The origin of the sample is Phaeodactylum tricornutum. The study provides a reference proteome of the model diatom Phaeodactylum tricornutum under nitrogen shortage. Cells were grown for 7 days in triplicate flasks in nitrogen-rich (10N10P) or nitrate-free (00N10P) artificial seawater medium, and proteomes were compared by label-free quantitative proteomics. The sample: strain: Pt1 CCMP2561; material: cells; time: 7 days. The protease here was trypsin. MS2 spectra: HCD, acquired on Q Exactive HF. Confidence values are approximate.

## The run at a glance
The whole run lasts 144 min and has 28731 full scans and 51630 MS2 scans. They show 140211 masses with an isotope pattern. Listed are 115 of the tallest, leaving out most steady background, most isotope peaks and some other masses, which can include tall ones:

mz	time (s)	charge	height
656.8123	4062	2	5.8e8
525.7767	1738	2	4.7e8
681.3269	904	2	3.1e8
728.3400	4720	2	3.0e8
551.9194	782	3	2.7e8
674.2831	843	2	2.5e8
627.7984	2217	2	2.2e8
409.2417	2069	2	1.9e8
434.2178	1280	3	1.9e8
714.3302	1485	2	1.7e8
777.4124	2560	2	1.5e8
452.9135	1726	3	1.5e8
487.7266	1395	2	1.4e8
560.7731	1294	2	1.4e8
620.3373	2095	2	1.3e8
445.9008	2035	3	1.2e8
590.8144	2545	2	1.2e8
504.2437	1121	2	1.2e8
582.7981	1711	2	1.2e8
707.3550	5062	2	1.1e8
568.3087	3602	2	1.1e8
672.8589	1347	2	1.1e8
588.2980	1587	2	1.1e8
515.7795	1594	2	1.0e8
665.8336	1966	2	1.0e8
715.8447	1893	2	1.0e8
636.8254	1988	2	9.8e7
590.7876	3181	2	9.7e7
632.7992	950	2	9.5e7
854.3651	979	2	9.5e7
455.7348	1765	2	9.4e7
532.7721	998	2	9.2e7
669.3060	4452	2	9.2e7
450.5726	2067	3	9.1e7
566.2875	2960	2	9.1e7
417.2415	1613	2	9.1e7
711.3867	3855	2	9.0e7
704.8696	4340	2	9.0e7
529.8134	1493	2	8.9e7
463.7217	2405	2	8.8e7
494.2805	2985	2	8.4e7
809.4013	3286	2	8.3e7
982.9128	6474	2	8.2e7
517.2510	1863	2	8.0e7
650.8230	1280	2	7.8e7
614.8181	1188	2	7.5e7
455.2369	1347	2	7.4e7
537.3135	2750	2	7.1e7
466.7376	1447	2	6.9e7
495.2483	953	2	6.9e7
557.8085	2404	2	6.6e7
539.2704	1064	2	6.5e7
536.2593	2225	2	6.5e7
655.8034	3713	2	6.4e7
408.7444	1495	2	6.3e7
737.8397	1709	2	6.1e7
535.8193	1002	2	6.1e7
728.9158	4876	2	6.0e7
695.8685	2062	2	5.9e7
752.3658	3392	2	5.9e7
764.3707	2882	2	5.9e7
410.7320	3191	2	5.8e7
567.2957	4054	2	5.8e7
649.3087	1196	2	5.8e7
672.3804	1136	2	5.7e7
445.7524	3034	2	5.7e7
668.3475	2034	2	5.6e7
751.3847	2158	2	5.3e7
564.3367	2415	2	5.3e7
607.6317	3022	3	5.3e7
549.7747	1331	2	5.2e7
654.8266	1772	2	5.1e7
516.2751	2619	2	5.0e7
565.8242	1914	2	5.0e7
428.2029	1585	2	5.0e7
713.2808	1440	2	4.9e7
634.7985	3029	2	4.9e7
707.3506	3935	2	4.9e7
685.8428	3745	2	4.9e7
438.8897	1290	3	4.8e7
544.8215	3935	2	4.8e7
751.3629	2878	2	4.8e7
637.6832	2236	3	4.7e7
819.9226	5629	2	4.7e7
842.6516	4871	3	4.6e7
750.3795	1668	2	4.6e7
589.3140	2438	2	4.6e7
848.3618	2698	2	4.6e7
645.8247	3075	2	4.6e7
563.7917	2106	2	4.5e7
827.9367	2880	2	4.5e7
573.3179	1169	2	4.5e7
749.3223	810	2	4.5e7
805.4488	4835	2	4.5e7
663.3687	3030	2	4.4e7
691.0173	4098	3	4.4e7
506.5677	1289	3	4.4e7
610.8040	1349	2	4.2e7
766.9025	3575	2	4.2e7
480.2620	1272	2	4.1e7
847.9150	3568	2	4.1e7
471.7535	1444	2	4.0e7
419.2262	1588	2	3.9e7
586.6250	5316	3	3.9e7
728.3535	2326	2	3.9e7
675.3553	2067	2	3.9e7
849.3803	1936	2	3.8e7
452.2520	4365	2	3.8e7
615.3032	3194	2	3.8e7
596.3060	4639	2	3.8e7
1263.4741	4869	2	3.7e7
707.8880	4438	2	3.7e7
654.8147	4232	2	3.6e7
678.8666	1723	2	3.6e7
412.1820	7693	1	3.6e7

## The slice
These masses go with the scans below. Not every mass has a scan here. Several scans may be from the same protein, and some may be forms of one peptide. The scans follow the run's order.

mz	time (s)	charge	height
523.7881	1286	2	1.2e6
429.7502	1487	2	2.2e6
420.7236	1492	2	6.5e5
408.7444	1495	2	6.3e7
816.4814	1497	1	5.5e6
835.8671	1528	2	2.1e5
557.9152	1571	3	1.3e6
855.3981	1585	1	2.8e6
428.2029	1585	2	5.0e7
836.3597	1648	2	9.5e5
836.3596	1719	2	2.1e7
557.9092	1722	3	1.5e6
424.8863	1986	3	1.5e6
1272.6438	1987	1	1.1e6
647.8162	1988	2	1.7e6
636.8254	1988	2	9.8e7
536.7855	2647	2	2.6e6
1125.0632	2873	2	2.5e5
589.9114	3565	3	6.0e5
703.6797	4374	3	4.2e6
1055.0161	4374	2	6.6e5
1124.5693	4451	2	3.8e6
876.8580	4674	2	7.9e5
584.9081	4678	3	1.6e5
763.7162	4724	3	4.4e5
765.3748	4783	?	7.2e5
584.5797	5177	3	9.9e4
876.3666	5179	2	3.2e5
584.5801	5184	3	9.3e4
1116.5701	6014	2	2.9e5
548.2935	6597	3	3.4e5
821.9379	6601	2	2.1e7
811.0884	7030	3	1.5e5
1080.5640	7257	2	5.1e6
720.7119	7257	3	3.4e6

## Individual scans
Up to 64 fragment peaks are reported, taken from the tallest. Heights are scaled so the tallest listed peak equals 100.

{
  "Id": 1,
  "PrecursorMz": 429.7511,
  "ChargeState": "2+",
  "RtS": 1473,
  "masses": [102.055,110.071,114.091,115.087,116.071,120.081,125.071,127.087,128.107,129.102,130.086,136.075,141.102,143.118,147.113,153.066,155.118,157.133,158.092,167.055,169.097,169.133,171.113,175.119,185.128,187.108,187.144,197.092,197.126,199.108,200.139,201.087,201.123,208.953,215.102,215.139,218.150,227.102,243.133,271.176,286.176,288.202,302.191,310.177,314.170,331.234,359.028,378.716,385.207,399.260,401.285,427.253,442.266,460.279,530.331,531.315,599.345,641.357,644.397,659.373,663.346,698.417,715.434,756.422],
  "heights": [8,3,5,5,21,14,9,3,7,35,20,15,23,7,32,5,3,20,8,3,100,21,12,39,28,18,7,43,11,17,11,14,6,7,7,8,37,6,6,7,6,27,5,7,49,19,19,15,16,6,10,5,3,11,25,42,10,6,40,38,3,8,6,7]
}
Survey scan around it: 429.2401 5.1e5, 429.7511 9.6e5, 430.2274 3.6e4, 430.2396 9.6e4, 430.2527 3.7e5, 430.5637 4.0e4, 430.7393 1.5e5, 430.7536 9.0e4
Top hit: [Acetyl]-TALAEIAK [probable, 90%]
Ions assigned:
immonium E: 102.06
a1: 116.07
y1-18: 129.10
y1-17: 130.09
y1: 147.11
a2: 187.11
b2-18: 197.09
y2-18: 200.14
y2-17: 201.12
b2: 215.10
y2: 218.15
b3-18: 310.18
int. LAE: 314.17
y3: 331.23
int. ALAE: 385.21
int. LAEI: 427.25
y4-18: 442.27
y4: 460.28
y5: 531.32
y6: 644.40
y7: 715.43

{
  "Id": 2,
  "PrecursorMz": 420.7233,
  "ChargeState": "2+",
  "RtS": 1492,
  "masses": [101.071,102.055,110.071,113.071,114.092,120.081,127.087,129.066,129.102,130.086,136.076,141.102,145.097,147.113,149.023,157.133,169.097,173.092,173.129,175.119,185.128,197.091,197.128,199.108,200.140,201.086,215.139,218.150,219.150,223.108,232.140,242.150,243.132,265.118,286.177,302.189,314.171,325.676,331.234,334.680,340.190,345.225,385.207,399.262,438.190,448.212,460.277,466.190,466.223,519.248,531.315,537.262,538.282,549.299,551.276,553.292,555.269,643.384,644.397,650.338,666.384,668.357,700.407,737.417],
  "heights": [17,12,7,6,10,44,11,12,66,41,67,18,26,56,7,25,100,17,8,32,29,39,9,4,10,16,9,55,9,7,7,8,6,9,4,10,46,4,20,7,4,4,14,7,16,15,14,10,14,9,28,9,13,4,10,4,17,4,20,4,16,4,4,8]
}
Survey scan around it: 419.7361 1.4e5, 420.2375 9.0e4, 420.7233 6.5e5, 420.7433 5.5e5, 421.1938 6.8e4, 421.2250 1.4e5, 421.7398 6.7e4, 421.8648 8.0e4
Compared with scan 1, this peptide measures about 18.06 Da lighter. Recurring here: that scan's y1, y2 and y3.
Top hit: TALAEIAK plus an aluminium ion in place of three protons (+23.958 Da), site not determined [probable, 90%]
Ions assigned:
y1-18: 129.10
y1-17: 130.09
a2: 145.10
y1: 147.11
b2: 173.09
y2-18: 200.14
y2: 218.15
b3: 286.18
y6-18(2+): 325.68
y3: 331.23
y6(2+): 334.68
y4-18: 466.22
y5-18: 537.26
y5: 555.27
y6-18: 650.34
y6: 668.36

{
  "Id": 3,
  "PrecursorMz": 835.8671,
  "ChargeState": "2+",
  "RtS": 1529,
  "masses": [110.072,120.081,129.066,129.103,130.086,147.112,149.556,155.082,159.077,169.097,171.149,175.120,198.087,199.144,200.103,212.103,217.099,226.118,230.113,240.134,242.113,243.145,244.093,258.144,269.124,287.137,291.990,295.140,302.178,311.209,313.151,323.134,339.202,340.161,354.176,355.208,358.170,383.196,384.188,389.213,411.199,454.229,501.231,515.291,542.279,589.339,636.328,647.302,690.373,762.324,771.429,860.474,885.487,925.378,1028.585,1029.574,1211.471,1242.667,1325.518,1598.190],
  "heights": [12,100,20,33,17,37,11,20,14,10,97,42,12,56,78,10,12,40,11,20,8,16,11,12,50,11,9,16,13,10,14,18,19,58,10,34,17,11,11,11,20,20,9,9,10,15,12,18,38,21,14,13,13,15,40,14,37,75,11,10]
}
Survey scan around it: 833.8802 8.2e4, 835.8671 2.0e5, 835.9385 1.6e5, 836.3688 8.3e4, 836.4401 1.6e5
Top hit: VVFNGDNYDEENQK [confident, 99%]
Ions assigned:
immonium F: 120.08
y1-18: 129.10
y1-17: 130.09
y1: 147.11
a2: 171.15
b2: 199.14
y2-17: 258.14
y3: 389.21
y4-17: 501.23
y5: 647.30
y6: 762.32
y7: 925.38
y10: 1211.47
y11: 1325.52

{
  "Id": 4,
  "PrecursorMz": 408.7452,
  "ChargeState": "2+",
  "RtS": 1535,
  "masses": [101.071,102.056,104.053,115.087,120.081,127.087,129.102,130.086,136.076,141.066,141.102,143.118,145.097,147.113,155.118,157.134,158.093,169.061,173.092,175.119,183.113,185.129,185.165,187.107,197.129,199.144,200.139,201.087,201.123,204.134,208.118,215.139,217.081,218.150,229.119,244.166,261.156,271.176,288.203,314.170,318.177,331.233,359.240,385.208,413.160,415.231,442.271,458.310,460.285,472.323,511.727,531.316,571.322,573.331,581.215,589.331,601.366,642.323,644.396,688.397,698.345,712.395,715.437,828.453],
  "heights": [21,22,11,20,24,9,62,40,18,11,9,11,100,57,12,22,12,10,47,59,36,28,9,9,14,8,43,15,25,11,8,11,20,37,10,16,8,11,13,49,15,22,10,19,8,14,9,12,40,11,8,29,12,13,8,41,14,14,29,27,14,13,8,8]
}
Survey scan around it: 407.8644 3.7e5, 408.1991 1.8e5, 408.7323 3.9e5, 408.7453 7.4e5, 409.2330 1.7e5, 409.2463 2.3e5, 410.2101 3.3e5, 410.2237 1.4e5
Relative to scan 2, the neutral mass is about 23.96 Da lighter. Recurring here: scan 2's b2, y1, y2 and y3. Moved by the same mass: scan 2's y5 to 531.32, y6 to 644.40.
Top hit: TALAEIAK [confident, 99%]
Ions assigned:
immonium E: 102.06
y1-18: 129.10
y1-17: 130.09
a2: 145.10
y1: 147.11
b2: 173.09
y2-18: 200.14
y2-17: 201.12
y2: 218.15
int. LAE: 314.17
y3: 331.23
int. ALAE: 385.21
y4-18: 442.27
y4: 460.29
y5: 531.32
y6: 644.40
y7: 715.44

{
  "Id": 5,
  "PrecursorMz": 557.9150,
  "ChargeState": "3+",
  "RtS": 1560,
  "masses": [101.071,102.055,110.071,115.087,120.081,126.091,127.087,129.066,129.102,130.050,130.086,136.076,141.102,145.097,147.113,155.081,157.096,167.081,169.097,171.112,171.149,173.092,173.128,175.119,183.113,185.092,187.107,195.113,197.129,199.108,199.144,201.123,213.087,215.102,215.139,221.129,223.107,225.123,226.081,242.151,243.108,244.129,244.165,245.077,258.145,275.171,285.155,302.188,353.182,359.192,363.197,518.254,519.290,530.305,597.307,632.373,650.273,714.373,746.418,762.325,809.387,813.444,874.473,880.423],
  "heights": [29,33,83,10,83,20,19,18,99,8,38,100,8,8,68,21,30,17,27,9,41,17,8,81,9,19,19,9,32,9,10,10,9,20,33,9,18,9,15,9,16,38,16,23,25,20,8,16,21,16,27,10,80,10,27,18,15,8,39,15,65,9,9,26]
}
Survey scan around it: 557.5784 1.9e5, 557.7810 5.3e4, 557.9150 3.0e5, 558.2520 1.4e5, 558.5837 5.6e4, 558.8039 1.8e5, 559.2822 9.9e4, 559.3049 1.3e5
Top hit: VVFNGDNYDEENQK at M+1 [probable, 85%]
Ions assigned:
immonium Q: 101.07
immonium E: 102.06
immonium F: 120.08
y1-18: 129.10
y1-17: 130.09
immonium Y: 136.08
y1: 147.11
a2: 171.15
y3(2+): 195.11
b2: 199.14
y2-17: 258.15
y2: 275.17
y4: 518.25
y6: 762.33

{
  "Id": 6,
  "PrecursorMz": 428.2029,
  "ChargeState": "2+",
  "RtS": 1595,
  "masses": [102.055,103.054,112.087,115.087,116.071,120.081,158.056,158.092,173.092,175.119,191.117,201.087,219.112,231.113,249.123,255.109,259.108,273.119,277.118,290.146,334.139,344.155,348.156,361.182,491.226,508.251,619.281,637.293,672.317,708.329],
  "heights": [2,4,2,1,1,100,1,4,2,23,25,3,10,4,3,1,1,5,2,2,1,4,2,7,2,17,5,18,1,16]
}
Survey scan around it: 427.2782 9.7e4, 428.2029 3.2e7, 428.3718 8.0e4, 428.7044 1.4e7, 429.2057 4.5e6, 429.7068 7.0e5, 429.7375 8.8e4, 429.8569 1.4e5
Top hit: FAEFADR [confident, 99%]
Ions assigned:
immonium E: 102.06
immonium R-17: 112.09
immonium F: 120.08
y1-17: 158.09
int. AE-28: 173.09
y1: 175.12
a2: 191.12
int. AE: 201.09
b2: 219.11
int. EF-28: 249.12
int. EF-18: 259.11
y2-17: 273.12
int. EF: 277.12
y2: 290.15
int. FAD: 334.14
y3-17: 344.16
b3: 348.16
y3: 361.18
y4-17: 491.23
y4: 508.25
y5-18: 619.28
y5: 637.29
y6: 708.33

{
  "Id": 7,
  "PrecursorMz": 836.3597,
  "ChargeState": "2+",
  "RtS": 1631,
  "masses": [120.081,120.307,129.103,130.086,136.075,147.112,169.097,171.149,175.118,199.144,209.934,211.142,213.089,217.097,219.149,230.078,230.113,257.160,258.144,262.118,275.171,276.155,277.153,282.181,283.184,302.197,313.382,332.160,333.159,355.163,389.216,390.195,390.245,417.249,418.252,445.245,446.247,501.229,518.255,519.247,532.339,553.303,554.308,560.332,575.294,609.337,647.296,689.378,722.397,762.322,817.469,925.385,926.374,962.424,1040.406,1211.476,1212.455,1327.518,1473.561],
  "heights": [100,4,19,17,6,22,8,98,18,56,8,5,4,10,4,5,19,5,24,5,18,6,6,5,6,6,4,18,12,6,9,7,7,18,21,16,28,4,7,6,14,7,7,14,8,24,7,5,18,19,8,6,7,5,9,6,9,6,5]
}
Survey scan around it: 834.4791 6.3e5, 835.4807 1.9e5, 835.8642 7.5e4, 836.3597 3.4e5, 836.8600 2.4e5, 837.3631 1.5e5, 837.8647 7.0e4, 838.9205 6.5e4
Compared with scan 3, this peptide measures about 0.99 Da heavier. The peaks in common include scan 3's b2, y1, y3, y5, y6 and y7. Moved by the same mass: that scan's y10 to 1212.46.
Top hit: VVFNGDN[Deamidated]YDEENQK [possible, 55%]; or VVFN[Deamidated]GDNYDEENQK [possible, 45%]
These differ only in where the modification sits.
Ions assigned, assuming the first:
immonium F: 120.08
y1-18: 129.10
y1-17: 130.09
immonium Y: 136.08
y1: 147.11
a2: 171.15
b2: 199.14
y2-18: 257.16
y2-17: 258.14
int. FN: 262.12
y2: 275.17
y3: 389.22
y4-17: 501.23
y4: 518.26
y5: 647.30
y6: 762.32
y7: 925.39
y8: 1040.41
y10: 1212.46
y12: 1473.56

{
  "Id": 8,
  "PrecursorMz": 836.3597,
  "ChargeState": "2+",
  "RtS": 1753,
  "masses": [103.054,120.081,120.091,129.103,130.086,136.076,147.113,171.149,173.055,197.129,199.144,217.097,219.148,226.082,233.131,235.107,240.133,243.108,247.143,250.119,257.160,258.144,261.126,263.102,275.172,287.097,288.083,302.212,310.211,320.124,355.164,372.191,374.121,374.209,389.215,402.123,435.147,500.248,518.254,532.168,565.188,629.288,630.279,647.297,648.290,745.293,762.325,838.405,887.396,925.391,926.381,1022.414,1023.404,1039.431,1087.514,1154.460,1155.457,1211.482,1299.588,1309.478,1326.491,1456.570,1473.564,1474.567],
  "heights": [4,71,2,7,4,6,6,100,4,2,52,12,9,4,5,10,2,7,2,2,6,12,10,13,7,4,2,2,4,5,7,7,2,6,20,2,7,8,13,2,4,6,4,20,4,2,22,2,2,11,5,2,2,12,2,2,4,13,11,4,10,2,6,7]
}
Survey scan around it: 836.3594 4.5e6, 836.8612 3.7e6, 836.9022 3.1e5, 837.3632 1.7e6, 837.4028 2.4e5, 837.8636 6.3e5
Against scan 3, this peptide measures about 0.99 Da heavier. Recurring here: scan 3's b2, y1, y3, y5, y6, y7 and y10. Moved by the same mass: scan 3's y11 to 1326.49.
Top hit: VVFN[Deamidated]GDNYDEENQK [confident, 99%]
Ions assigned:
immonium F: 120.08
y1-18: 129.10
y1-17: 130.09
immonium Y: 136.08
y1: 147.11
a2: 171.15
int. N[Deamidated]G: 173.06
b2: 199.14
int. VF-28: 219.15
int. FN[Deamidated]-28: 235.11
int. NQ: 243.11
int. VF: 247.14
y2-18: 257.16
y2-17: 258.14
int. FN[Deamidated]: 263.10
y2: 275.17
int. GDN: 287.10
int. N[Deamidated]GD: 288.08
int. FN[Deamidated]G: 320.12
y3-17: 372.19
int. DEE: 374.12
y3: 389.22
int. N[Deamidated]GDN: 402.12
int. FN[Deamidated]GD: 435.15
b5-18: 500.25
b5: 518.25
y5-18: 629.29
y5-17: 630.28
y5: 647.30
y6-17: 745.29
y6: 762.33
y7: 925.39
y8-17: 1022.41
y8: 1039.43
b10: 1154.46
y10: 1211.48
y11-17: 1309.48
y11: 1326.49
y12: 1473.56
y12 isotope: 1474.57

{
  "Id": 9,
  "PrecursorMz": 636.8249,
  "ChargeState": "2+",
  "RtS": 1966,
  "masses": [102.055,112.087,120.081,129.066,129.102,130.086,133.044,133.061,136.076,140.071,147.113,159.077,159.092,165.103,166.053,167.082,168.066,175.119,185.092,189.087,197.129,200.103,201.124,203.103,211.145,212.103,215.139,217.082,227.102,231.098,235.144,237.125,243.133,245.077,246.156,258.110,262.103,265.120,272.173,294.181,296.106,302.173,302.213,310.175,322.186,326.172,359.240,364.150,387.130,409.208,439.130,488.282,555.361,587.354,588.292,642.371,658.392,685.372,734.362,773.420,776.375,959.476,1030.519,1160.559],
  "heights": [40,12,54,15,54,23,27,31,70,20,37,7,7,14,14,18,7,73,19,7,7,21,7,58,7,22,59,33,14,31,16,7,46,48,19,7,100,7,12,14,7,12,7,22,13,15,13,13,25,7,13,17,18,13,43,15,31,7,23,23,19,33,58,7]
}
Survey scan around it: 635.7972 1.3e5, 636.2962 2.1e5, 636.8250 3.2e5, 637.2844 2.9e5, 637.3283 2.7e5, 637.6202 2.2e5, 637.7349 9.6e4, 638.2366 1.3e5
Top hit: IEAGEDAVEIAR [confident, 99%]
Ions assigned:
immonium E: 102.06
immonium R-17: 112.09
y1: 175.12
a2: 215.14
b2: 243.13
y2: 246.16
int. EAG: 258.11
y3: 359.24
y4: 488.28
y5: 587.35
y6: 658.39
y7: 773.42
y9: 959.48
y10: 1030.52

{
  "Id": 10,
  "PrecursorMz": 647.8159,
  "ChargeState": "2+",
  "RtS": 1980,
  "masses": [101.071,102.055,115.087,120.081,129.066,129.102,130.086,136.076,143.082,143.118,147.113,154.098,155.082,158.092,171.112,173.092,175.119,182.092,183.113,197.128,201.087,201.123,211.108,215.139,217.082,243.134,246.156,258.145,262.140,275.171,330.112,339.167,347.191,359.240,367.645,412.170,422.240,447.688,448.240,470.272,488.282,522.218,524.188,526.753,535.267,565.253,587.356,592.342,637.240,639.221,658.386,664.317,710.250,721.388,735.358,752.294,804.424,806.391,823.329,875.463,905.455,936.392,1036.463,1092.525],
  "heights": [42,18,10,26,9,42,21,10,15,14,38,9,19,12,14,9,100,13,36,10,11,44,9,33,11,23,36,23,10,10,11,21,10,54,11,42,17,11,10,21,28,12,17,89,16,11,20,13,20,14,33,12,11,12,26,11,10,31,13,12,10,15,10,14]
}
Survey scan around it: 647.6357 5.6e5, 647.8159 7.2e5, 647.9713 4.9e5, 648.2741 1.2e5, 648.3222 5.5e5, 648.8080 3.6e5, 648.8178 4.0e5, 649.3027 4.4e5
Compared with scan 9, this peptide measures about 21.98 Da heavier. Recurring here: scan 9's b2, y1, y2, y3, y4, y5 and y6.
Top hit: IEAGEDAVEIAR plus a sodium ion in place of a proton (+21.982 Da), site not determined [probable, 90%]
Ions assigned:
immonium E: 102.06
y1-17: 158.09
y1: 175.12
a2: 215.14
b2: 243.13
y2: 246.16
y3: 359.24
y4-18: 470.27
y4: 488.28
b5: 522.22
y10(2+): 526.75
y5: 587.36
b6: 637.24
y6: 658.39
b9: 936.39

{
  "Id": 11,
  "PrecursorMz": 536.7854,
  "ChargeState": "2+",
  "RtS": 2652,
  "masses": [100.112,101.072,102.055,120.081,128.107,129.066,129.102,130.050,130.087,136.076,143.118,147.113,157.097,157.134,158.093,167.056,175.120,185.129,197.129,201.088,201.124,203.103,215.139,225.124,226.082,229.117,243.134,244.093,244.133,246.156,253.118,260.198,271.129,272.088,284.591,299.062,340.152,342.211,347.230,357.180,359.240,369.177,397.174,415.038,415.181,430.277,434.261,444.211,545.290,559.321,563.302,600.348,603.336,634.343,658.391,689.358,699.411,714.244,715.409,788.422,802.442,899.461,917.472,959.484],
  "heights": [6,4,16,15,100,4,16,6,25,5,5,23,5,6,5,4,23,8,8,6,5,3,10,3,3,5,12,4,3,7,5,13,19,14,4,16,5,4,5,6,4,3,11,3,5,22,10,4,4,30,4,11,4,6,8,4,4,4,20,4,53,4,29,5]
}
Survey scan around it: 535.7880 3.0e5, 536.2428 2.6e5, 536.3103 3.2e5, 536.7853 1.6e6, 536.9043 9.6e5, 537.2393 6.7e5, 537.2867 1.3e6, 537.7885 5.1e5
Top hit: [Acetyl]-IDSGVEAIAR [probable, 85%]
Ions assigned:
immonium E: 102.06
a1: 128.11
int. GV-28: 129.10
int. GV: 157.10
int. AI-28: 157.13
y1-17: 158.09
y1: 175.12
int. AI: 185.13
int. EA: 201.09
int. VE-28: 201.12
int. VE: 229.12
a2: 243.13
y2: 246.16
b2-18: 253.12
b2: 271.13
b3-18: 340.15
y3-17: 342.21
int. GVEA: 357.18
y3: 359.24
b4-18: 397.17
b4: 415.18
y4: 430.28
y5: 559.32
y6: 658.39
y7: 715.41
y8: 802.44
y9-18: 899.46
y9: 917.47

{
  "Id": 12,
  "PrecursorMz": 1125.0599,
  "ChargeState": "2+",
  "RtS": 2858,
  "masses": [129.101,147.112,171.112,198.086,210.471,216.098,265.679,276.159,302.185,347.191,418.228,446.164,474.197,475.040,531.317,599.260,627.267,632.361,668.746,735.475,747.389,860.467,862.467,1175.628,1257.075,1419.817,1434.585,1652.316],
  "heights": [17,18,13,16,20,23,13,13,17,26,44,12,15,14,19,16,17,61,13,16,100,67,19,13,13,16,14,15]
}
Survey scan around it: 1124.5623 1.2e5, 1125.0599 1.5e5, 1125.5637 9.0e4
Top hit: AVGSSQNPSM[Oxidation]VNTVLN[Deamidated]TIAAEK at M+1 [probable, 90%]
Ions assigned:
y1-18: 129.10
y1: 147.11
b2: 171.11
int. SQ-18: 198.09
int. SQ: 216.10
y2: 276.16
y3: 347.19
y4: 418.23
y5: 531.32
b7-17: 627.27
y6: 632.36
y7: 747.39
y8: 860.47

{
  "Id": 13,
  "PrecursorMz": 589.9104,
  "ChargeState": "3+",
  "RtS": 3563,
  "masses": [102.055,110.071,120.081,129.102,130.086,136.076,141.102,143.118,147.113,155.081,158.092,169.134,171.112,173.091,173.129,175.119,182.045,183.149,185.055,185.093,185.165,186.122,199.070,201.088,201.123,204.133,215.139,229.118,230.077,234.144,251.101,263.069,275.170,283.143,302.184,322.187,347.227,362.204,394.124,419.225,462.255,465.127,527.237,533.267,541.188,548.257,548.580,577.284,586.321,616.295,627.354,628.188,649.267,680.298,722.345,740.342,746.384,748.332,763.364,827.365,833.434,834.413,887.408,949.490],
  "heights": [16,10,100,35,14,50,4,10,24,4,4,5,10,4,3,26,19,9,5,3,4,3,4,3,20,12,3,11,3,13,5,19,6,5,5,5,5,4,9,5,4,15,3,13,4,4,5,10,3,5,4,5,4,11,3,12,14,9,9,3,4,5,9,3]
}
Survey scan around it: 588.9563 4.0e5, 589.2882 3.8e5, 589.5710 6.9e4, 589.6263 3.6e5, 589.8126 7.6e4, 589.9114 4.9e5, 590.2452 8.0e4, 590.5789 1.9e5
Top hit: DM[Oxidation]SDYIEAFM[Oxidation]NGSAGK [confident, 99%]
Ions assigned:
immonium E: 102.06
immonium F: 120.08
y1-18: 129.10
y1-17: 130.09
immonium Y: 136.08
y1: 147.11
y4-17(2+): 173.09
y2-18: 186.12
b2-64: 199.07
int. EA: 201.09
y2: 204.13
b2: 263.07
y3: 275.17
y4: 362.20
y5: 419.23
b4: 465.13
y6: 533.27
b5: 628.19
y7: 680.30
y8: 827.37
y9-64: 834.41

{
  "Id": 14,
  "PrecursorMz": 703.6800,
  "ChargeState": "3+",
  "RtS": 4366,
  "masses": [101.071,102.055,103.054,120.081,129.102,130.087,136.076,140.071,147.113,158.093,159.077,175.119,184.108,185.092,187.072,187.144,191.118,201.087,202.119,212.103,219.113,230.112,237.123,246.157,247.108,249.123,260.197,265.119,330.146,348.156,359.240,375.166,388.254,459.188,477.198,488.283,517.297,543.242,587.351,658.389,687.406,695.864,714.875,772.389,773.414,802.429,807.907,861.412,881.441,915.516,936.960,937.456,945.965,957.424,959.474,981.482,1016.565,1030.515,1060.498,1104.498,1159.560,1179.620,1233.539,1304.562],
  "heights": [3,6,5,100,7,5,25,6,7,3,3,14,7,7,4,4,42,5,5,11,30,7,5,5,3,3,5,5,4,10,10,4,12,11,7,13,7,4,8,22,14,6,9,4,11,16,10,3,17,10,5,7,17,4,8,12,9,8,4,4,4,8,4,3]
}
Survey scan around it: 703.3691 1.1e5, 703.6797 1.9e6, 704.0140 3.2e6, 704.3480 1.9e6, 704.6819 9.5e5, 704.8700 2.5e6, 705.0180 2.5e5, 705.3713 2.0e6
Compared with scan 9, this peptide measures about 836.38 Da heavier. Shared peaks include scan 9's y2, y3, y4, y5, y6, y7, y9 and y10.
Top hit: FAEFADRIEAGEDAVEIAR [confident, 99%]
Ions assigned:
immonium E: 102.06
immonium F: 120.08
y1-17: 158.09
int. AD-28: 159.08
y1: 175.12
int. AD: 187.07
a2: 191.12
int. AE: 201.09
b2: 219.11
y2: 246.16
b3-18: 330.15
b3: 348.16
y3: 359.24
y4: 488.28
y5: 587.35
y6: 658.39
y13(2+): 714.88
y14(2+): 772.39
y7: 773.41
y15(2+): 807.91
y16(2+): 881.44
y17-18(2+): 936.96
y17-17(2+): 937.46
y17(2+): 945.97
y9: 959.47
y18(2+): 981.48
y10: 1030.52
y11: 1159.56

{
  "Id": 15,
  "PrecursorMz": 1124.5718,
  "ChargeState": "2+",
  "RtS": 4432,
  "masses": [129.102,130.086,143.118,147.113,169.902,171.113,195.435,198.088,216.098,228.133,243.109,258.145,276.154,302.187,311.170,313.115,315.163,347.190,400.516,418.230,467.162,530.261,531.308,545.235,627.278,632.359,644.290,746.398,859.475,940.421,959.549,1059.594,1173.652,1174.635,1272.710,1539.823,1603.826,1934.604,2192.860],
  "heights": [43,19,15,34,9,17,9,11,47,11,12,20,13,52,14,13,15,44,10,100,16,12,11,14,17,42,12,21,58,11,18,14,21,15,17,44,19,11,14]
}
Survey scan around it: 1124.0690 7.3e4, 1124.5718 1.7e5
Top hit: AVGSSQNPSM[Oxidation]VNTVLNTIAAEK at M+1 [confident, 99%]
Ions assigned:
y1-18: 129.10
y1-17: 130.09
a2: 143.12
y1: 147.11
b2: 171.11
int. SQ-18: 198.09
int. SQ: 216.10
b3: 228.13
int. QN: 243.11
y2-18: 258.15
y2: 276.15
b4: 315.16
y3: 347.19
y4: 418.23
b6: 530.26
y5: 531.31
int. PSM[Oxidation]VN: 545.24
b7-17: 627.28
y6: 632.36
b7: 644.29
y7: 746.40
y8: 859.48
y10: 1059.59
y11: 1173.65
y12: 1272.71
y15-64: 1539.82
y15: 1603.83

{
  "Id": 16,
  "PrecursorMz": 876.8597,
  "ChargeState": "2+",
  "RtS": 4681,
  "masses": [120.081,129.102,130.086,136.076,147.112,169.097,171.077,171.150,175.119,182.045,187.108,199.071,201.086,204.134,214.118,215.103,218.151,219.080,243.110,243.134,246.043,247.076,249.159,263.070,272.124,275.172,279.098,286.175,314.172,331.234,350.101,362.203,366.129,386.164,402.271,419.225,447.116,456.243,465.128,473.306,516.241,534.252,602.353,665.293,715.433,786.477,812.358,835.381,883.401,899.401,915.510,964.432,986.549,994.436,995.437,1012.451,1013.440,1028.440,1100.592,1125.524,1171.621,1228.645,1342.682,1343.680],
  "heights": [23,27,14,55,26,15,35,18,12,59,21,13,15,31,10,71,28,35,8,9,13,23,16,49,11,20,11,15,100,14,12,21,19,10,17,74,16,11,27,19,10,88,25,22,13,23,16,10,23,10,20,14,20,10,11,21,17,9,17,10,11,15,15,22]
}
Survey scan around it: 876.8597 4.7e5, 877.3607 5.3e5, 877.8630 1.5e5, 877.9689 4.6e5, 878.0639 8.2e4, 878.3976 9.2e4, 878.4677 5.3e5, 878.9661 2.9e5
Compared with scan 13, the neutral mass is about 15.00 Da lighter. Recurring here: scan 13's b2, b4, y1, y2, y3, y4 and y5. Moved by the same mass: scan 13's y7 to 665.29, y8 to 812.36.
Top hit: DM[Oxidation]SDYIEAFMN[Deamidated]GSAGK [confident, 99%]
Ions assigned:
immonium F: 120.08
y1-18: 129.10
y1-17: 130.09
immonium Y: 136.08
y1: 147.11
y2-17: 187.11
b2-64: 199.07
y2: 204.13
b2: 263.07
y3: 275.17
int. IEA: 314.17
b3: 350.10
y4: 362.20
int. SDY: 366.13
y5: 419.23
b4-18: 447.12
b4: 465.13
y6-18: 516.24
y6: 534.25
y7: 665.29
y8: 812.36
y9: 883.40
y10-18: 994.44
y10-18 isotope: 995.44
y11: 1125.52

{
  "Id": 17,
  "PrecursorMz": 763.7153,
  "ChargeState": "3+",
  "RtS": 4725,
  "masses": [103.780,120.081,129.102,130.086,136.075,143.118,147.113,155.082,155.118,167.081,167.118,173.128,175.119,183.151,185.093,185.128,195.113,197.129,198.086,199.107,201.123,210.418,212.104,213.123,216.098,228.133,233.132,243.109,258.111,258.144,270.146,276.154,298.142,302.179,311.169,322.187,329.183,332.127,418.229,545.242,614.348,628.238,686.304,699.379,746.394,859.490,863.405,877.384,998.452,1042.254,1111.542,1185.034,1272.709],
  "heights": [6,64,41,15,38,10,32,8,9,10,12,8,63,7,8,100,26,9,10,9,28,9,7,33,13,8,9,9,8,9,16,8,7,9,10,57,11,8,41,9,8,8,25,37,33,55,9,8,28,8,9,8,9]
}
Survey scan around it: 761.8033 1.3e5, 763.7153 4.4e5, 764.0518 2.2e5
Top hit: [Acetyl]-AVGSSQNPSM[Oxidation]VNTVLNTIAAEK [possible, 40%]
Ions assigned:
y1-18: 129.10
y1-17: 130.09
y1: 147.11
int. PS-18: 167.08
int. TV-28: 173.13
int. PS: 185.09
a2: 185.13
b2-18: 195.11
int. SQ-18: 198.09
int. TV: 201.12
int. NP: 212.10
b2: 213.12
int. SQ: 216.10
int. LN: 228.13
int. QN: 243.11
y2-18: 258.14
b3: 270.15
y2: 276.15
y3-18: 329.18
int. PSM[Oxidation]: 332.13
y4: 418.23
y6-18: 614.35
b7: 686.30
y7: 746.39
y8: 859.49
y12: 1272.71

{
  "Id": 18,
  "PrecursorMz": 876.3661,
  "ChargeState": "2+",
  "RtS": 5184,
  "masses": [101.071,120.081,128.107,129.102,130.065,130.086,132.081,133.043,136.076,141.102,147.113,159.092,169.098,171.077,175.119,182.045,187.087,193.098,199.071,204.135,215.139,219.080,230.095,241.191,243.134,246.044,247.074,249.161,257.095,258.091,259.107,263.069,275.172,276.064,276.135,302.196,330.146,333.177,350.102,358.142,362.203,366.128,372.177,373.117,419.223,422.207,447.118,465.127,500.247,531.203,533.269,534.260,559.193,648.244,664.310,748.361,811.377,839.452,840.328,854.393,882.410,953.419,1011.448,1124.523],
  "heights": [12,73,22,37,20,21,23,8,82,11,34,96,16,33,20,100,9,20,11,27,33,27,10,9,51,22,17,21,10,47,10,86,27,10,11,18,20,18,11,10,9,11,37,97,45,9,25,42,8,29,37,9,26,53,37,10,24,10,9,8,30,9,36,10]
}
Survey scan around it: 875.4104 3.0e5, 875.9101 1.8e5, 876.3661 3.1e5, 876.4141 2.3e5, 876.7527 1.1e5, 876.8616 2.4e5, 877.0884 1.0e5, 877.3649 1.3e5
Compared with scan 13, this peptide measures about 15.99 Da lighter. Shared peaks include that scan's b2, b4, y1, y2, y3, y4, y5 and y6. Shifted by that mass: scan 13's y7 to 664.31, y8 to 811.38.
Top hit: DM[Oxidation]SDYIEAFMNGSAGK [confident, 99%]
Ions assigned:
immonium F: 120.08
y1-18: 129.10
y1-17: 130.09
immonium Y: 136.08
y1: 147.11
b2-64: 199.07
y2: 204.14
b2: 263.07
y3: 275.17
b3: 350.10
y4: 362.20
int. SDY: 366.13
y5: 419.22
b4-18: 447.12
b4: 465.13
y6: 533.27
y7: 664.31
y8: 811.38
y9: 882.41
y10: 1011.45

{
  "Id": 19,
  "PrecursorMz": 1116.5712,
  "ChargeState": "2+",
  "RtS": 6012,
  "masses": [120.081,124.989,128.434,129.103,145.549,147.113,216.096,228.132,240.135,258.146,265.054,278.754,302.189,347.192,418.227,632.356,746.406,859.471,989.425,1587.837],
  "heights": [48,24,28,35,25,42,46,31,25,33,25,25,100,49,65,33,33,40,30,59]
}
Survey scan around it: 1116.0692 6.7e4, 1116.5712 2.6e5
Top hit: AVGSSQNPSMVNTVLNTIAAEK at M+1 [probable, 90%]
Ions assigned:
y1-18: 129.10
y1: 147.11
int. SQ: 216.10
b3: 228.13
y2-18: 258.15
y3: 347.19
y4: 418.23
y6: 632.36
y7: 746.41
y15: 1587.84

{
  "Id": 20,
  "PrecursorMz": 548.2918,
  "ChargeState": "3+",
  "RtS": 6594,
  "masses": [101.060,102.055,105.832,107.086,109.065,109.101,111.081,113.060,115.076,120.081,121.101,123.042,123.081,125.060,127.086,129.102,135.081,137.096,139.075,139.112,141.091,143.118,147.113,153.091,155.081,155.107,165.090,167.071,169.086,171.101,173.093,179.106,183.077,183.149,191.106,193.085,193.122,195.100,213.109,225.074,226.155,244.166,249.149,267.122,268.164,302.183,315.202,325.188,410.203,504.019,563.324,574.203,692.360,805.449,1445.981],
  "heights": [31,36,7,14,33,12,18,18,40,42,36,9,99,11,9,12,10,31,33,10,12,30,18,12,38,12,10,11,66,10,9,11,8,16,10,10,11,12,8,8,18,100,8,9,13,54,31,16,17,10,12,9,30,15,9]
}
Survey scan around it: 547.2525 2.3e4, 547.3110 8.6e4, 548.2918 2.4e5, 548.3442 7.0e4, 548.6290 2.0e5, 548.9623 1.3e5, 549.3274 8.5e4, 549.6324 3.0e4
Top hit: EAGIGPLAELETFAPK [probable, 90%]
Ions assigned:
a1: 102.06
immonium F: 120.08
y1-18: 129.10
y1: 147.11
a2: 173.09
b2-18: 183.08
y2-18: 226.16
y2: 244.17
int. IGP: 268.16
y3: 315.20
int. GIGP: 325.19
b5-18: 410.20
y5: 563.32
y6: 692.36
y7: 805.45

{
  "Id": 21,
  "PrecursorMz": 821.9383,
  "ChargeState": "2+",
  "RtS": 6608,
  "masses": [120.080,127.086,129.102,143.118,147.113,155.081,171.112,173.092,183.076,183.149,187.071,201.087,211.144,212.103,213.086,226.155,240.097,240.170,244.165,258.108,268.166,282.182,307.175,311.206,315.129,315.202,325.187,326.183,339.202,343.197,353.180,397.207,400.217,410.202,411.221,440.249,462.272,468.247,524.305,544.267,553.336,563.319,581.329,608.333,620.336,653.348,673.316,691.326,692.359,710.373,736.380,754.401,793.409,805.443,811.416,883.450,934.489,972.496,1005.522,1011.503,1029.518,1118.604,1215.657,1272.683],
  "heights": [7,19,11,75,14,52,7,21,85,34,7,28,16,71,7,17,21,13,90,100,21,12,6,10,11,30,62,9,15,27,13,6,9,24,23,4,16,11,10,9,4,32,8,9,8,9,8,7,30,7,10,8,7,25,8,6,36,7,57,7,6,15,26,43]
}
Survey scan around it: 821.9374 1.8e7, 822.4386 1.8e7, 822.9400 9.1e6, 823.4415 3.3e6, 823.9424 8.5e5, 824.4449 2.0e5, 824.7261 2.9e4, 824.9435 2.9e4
The same neutral mass as scan 20, in a different charge state and at about the same time. Shared peaks include scan 20's y1, y2, y3, y5, y6 and y7.
Top hit: EAGIGPLAELETFAPK [confident, 99%]
Ions assigned:
immonium F: 120.08
int. GP-28: 127.09
y1-18: 129.10
int. GI-28: 143.12
y1: 147.11
int. GP: 155.08
int. GI: 171.11
a2: 173.09
b2-18: 183.08
int. PL-28: 183.15
b2: 201.09
int. PL: 211.14
y2-18: 226.16
b3-18: 240.10
y2: 244.17
b3: 258.11
int. IGP: 268.17
int. PLA: 282.18
y3: 315.20
int. GIGP: 325.19
int. GPLA: 339.20
b4-18: 353.18
b5-18: 410.20
int. PLAE: 411.22
y4: 462.27
int. PLAEL: 524.31
y5: 563.32
y11(2+): 608.33
b7-18: 620.34
int. PLAELE: 653.35
y6: 692.36
y7: 805.44
y8: 934.49
y9: 1005.52
y10: 1118.60
y11: 1215.66
y12: 1272.68

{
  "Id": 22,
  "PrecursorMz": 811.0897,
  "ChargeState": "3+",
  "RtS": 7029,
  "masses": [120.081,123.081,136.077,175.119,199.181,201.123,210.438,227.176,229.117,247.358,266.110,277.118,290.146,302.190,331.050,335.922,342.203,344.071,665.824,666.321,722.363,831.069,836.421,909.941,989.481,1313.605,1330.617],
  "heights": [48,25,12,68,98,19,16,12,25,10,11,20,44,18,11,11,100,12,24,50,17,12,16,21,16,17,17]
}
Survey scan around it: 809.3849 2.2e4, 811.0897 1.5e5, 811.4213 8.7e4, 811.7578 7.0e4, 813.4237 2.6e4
Top hit: LIDLGTFEVIPFEVPAEDRN[Deamidated]R [probable, 85%]
Ions assigned:
immonium F: 120.08
y1: 175.12
a2: 199.18
int. ID-28: 201.12
b2: 227.18
int. ID: 229.12
int. FE: 277.12
y2: 290.15
b3: 342.20
y11(2+): 665.82
y12(2+): 722.36
y14(2+): 836.42
y11-17: 1313.61

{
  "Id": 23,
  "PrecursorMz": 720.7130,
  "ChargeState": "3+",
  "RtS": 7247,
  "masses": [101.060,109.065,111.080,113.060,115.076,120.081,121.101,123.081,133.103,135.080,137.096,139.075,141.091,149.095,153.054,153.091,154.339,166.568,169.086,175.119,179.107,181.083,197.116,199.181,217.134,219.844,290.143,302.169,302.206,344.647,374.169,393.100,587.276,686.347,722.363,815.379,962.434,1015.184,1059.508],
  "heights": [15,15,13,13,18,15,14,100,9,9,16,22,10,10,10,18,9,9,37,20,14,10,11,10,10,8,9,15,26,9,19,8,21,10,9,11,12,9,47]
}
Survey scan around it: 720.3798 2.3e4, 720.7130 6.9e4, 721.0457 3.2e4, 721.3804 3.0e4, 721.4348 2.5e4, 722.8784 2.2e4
Top hit: LIDLGTFEVIPFEVPAEDR [probable, 90%]
Ions assigned:
immonium F: 120.08
y1: 175.12
a2: 199.18
y2: 290.14
int. PFE: 374.17
y5: 587.28
y6: 686.35
y7: 815.38
y9: 1059.51

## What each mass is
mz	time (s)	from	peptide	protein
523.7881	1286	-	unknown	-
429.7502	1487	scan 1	[Acetyl]-TALAEIAK	GLNA
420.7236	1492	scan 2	TALAEIAK, carrying an aluminium ion in place of three protons (+23.958 Da) at an undetermined site	GLNA
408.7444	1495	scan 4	TALAEIAK	GLNA
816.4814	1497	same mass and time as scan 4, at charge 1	TALAEIAK	GLNA
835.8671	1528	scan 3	VVFNGDNYDEENQK	GLNA
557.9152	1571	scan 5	VVFNGDNYDEENQK at M+1	GLNA
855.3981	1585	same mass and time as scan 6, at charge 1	FAEFADR	GLNA
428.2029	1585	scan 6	FAEFADR	GLNA
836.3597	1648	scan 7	VVFNGDN[Deamidated]YDEENQK (site uncertain)	GLNA
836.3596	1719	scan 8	VVFN[Deamidated]GDNYDEENQK	GLNA
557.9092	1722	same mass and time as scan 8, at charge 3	VVFN[Deamidated]GDNYDEENQK	GLNA
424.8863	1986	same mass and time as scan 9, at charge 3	IEAGEDAVEIAR	GLNA
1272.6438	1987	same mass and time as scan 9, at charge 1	IEAGEDAVEIAR	GLNA
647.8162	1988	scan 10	IEAGEDAVEIAR with a sodium ion in place of a proton (+21.982 Da); the site is not settled	GLNA
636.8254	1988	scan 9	IEAGEDAVEIAR	GLNA
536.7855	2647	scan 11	[Acetyl]-IDSGVEAIAR	GLNA
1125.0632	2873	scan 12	AVGSSQNPSM[Oxidation]VNTVLN[Deamidated]TIAAEK at M+1	GLNA
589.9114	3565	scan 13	DM[Oxidation]SDYIEAFM[Oxidation]NGSAGK	GLNA
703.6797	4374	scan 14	FAEFADRIEAGEDAVEIAR	GLNA
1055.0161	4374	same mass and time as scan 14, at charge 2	FAEFADRIEAGEDAVEIAR	GLNA
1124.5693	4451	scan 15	AVGSSQNPSM[Oxidation]VNTVLNTIAAEK at M+1	GLNA
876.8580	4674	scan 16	DM[Oxidation]SDYIEAFMN[Deamidated]GSAGK	GLNA
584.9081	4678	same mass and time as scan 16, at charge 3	DM[Oxidation]SDYIEAFMN[Deamidated]GSAGK	GLNA
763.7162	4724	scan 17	[Acetyl]-AVGSSQNPSM[Oxidation]VNTVLNTIAAEK (only a guess)	GLNA, if the peptide is right
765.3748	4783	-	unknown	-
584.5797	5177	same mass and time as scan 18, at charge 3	DM[Oxidation]SDYIEAFMNGSAGK	GLNA
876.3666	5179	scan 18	DM[Oxidation]SDYIEAFMNGSAGK	GLNA
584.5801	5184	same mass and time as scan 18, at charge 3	DM[Oxidation]SDYIEAFMNGSAGK	GLNA
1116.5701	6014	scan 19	AVGSSQNPSMVNTVLNTIAAEK at M+1	GLNA
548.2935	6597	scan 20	EAGIGPLAELETFAPK	GLNA
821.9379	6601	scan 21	EAGIGPLAELETFAPK	GLNA
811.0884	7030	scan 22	LIDLGTFEVIPFEVPAEDRN[Deamidated]R	GLNA
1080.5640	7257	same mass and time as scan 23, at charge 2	LIDLGTFEVIPFEVPAEDR	GLNA
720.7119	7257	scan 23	LIDLGTFEVIPFEVPAEDR	GLNA

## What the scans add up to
- Scans 1, 2, 3, 4, 5, 6, 7, 8, 9, 10, 11, 12, 13, 14, 15, 16, 18, 19, 20, 21, 22 and 23: 11 peptides of GLNA, glutamine synthase (GLNA, B7G6Q6). These scans cover residues 428-443, 450-470, 485-525, 534-547, 557-566, 623-638 and 641-648 of its 716 residues. Scan 17 may belong here too.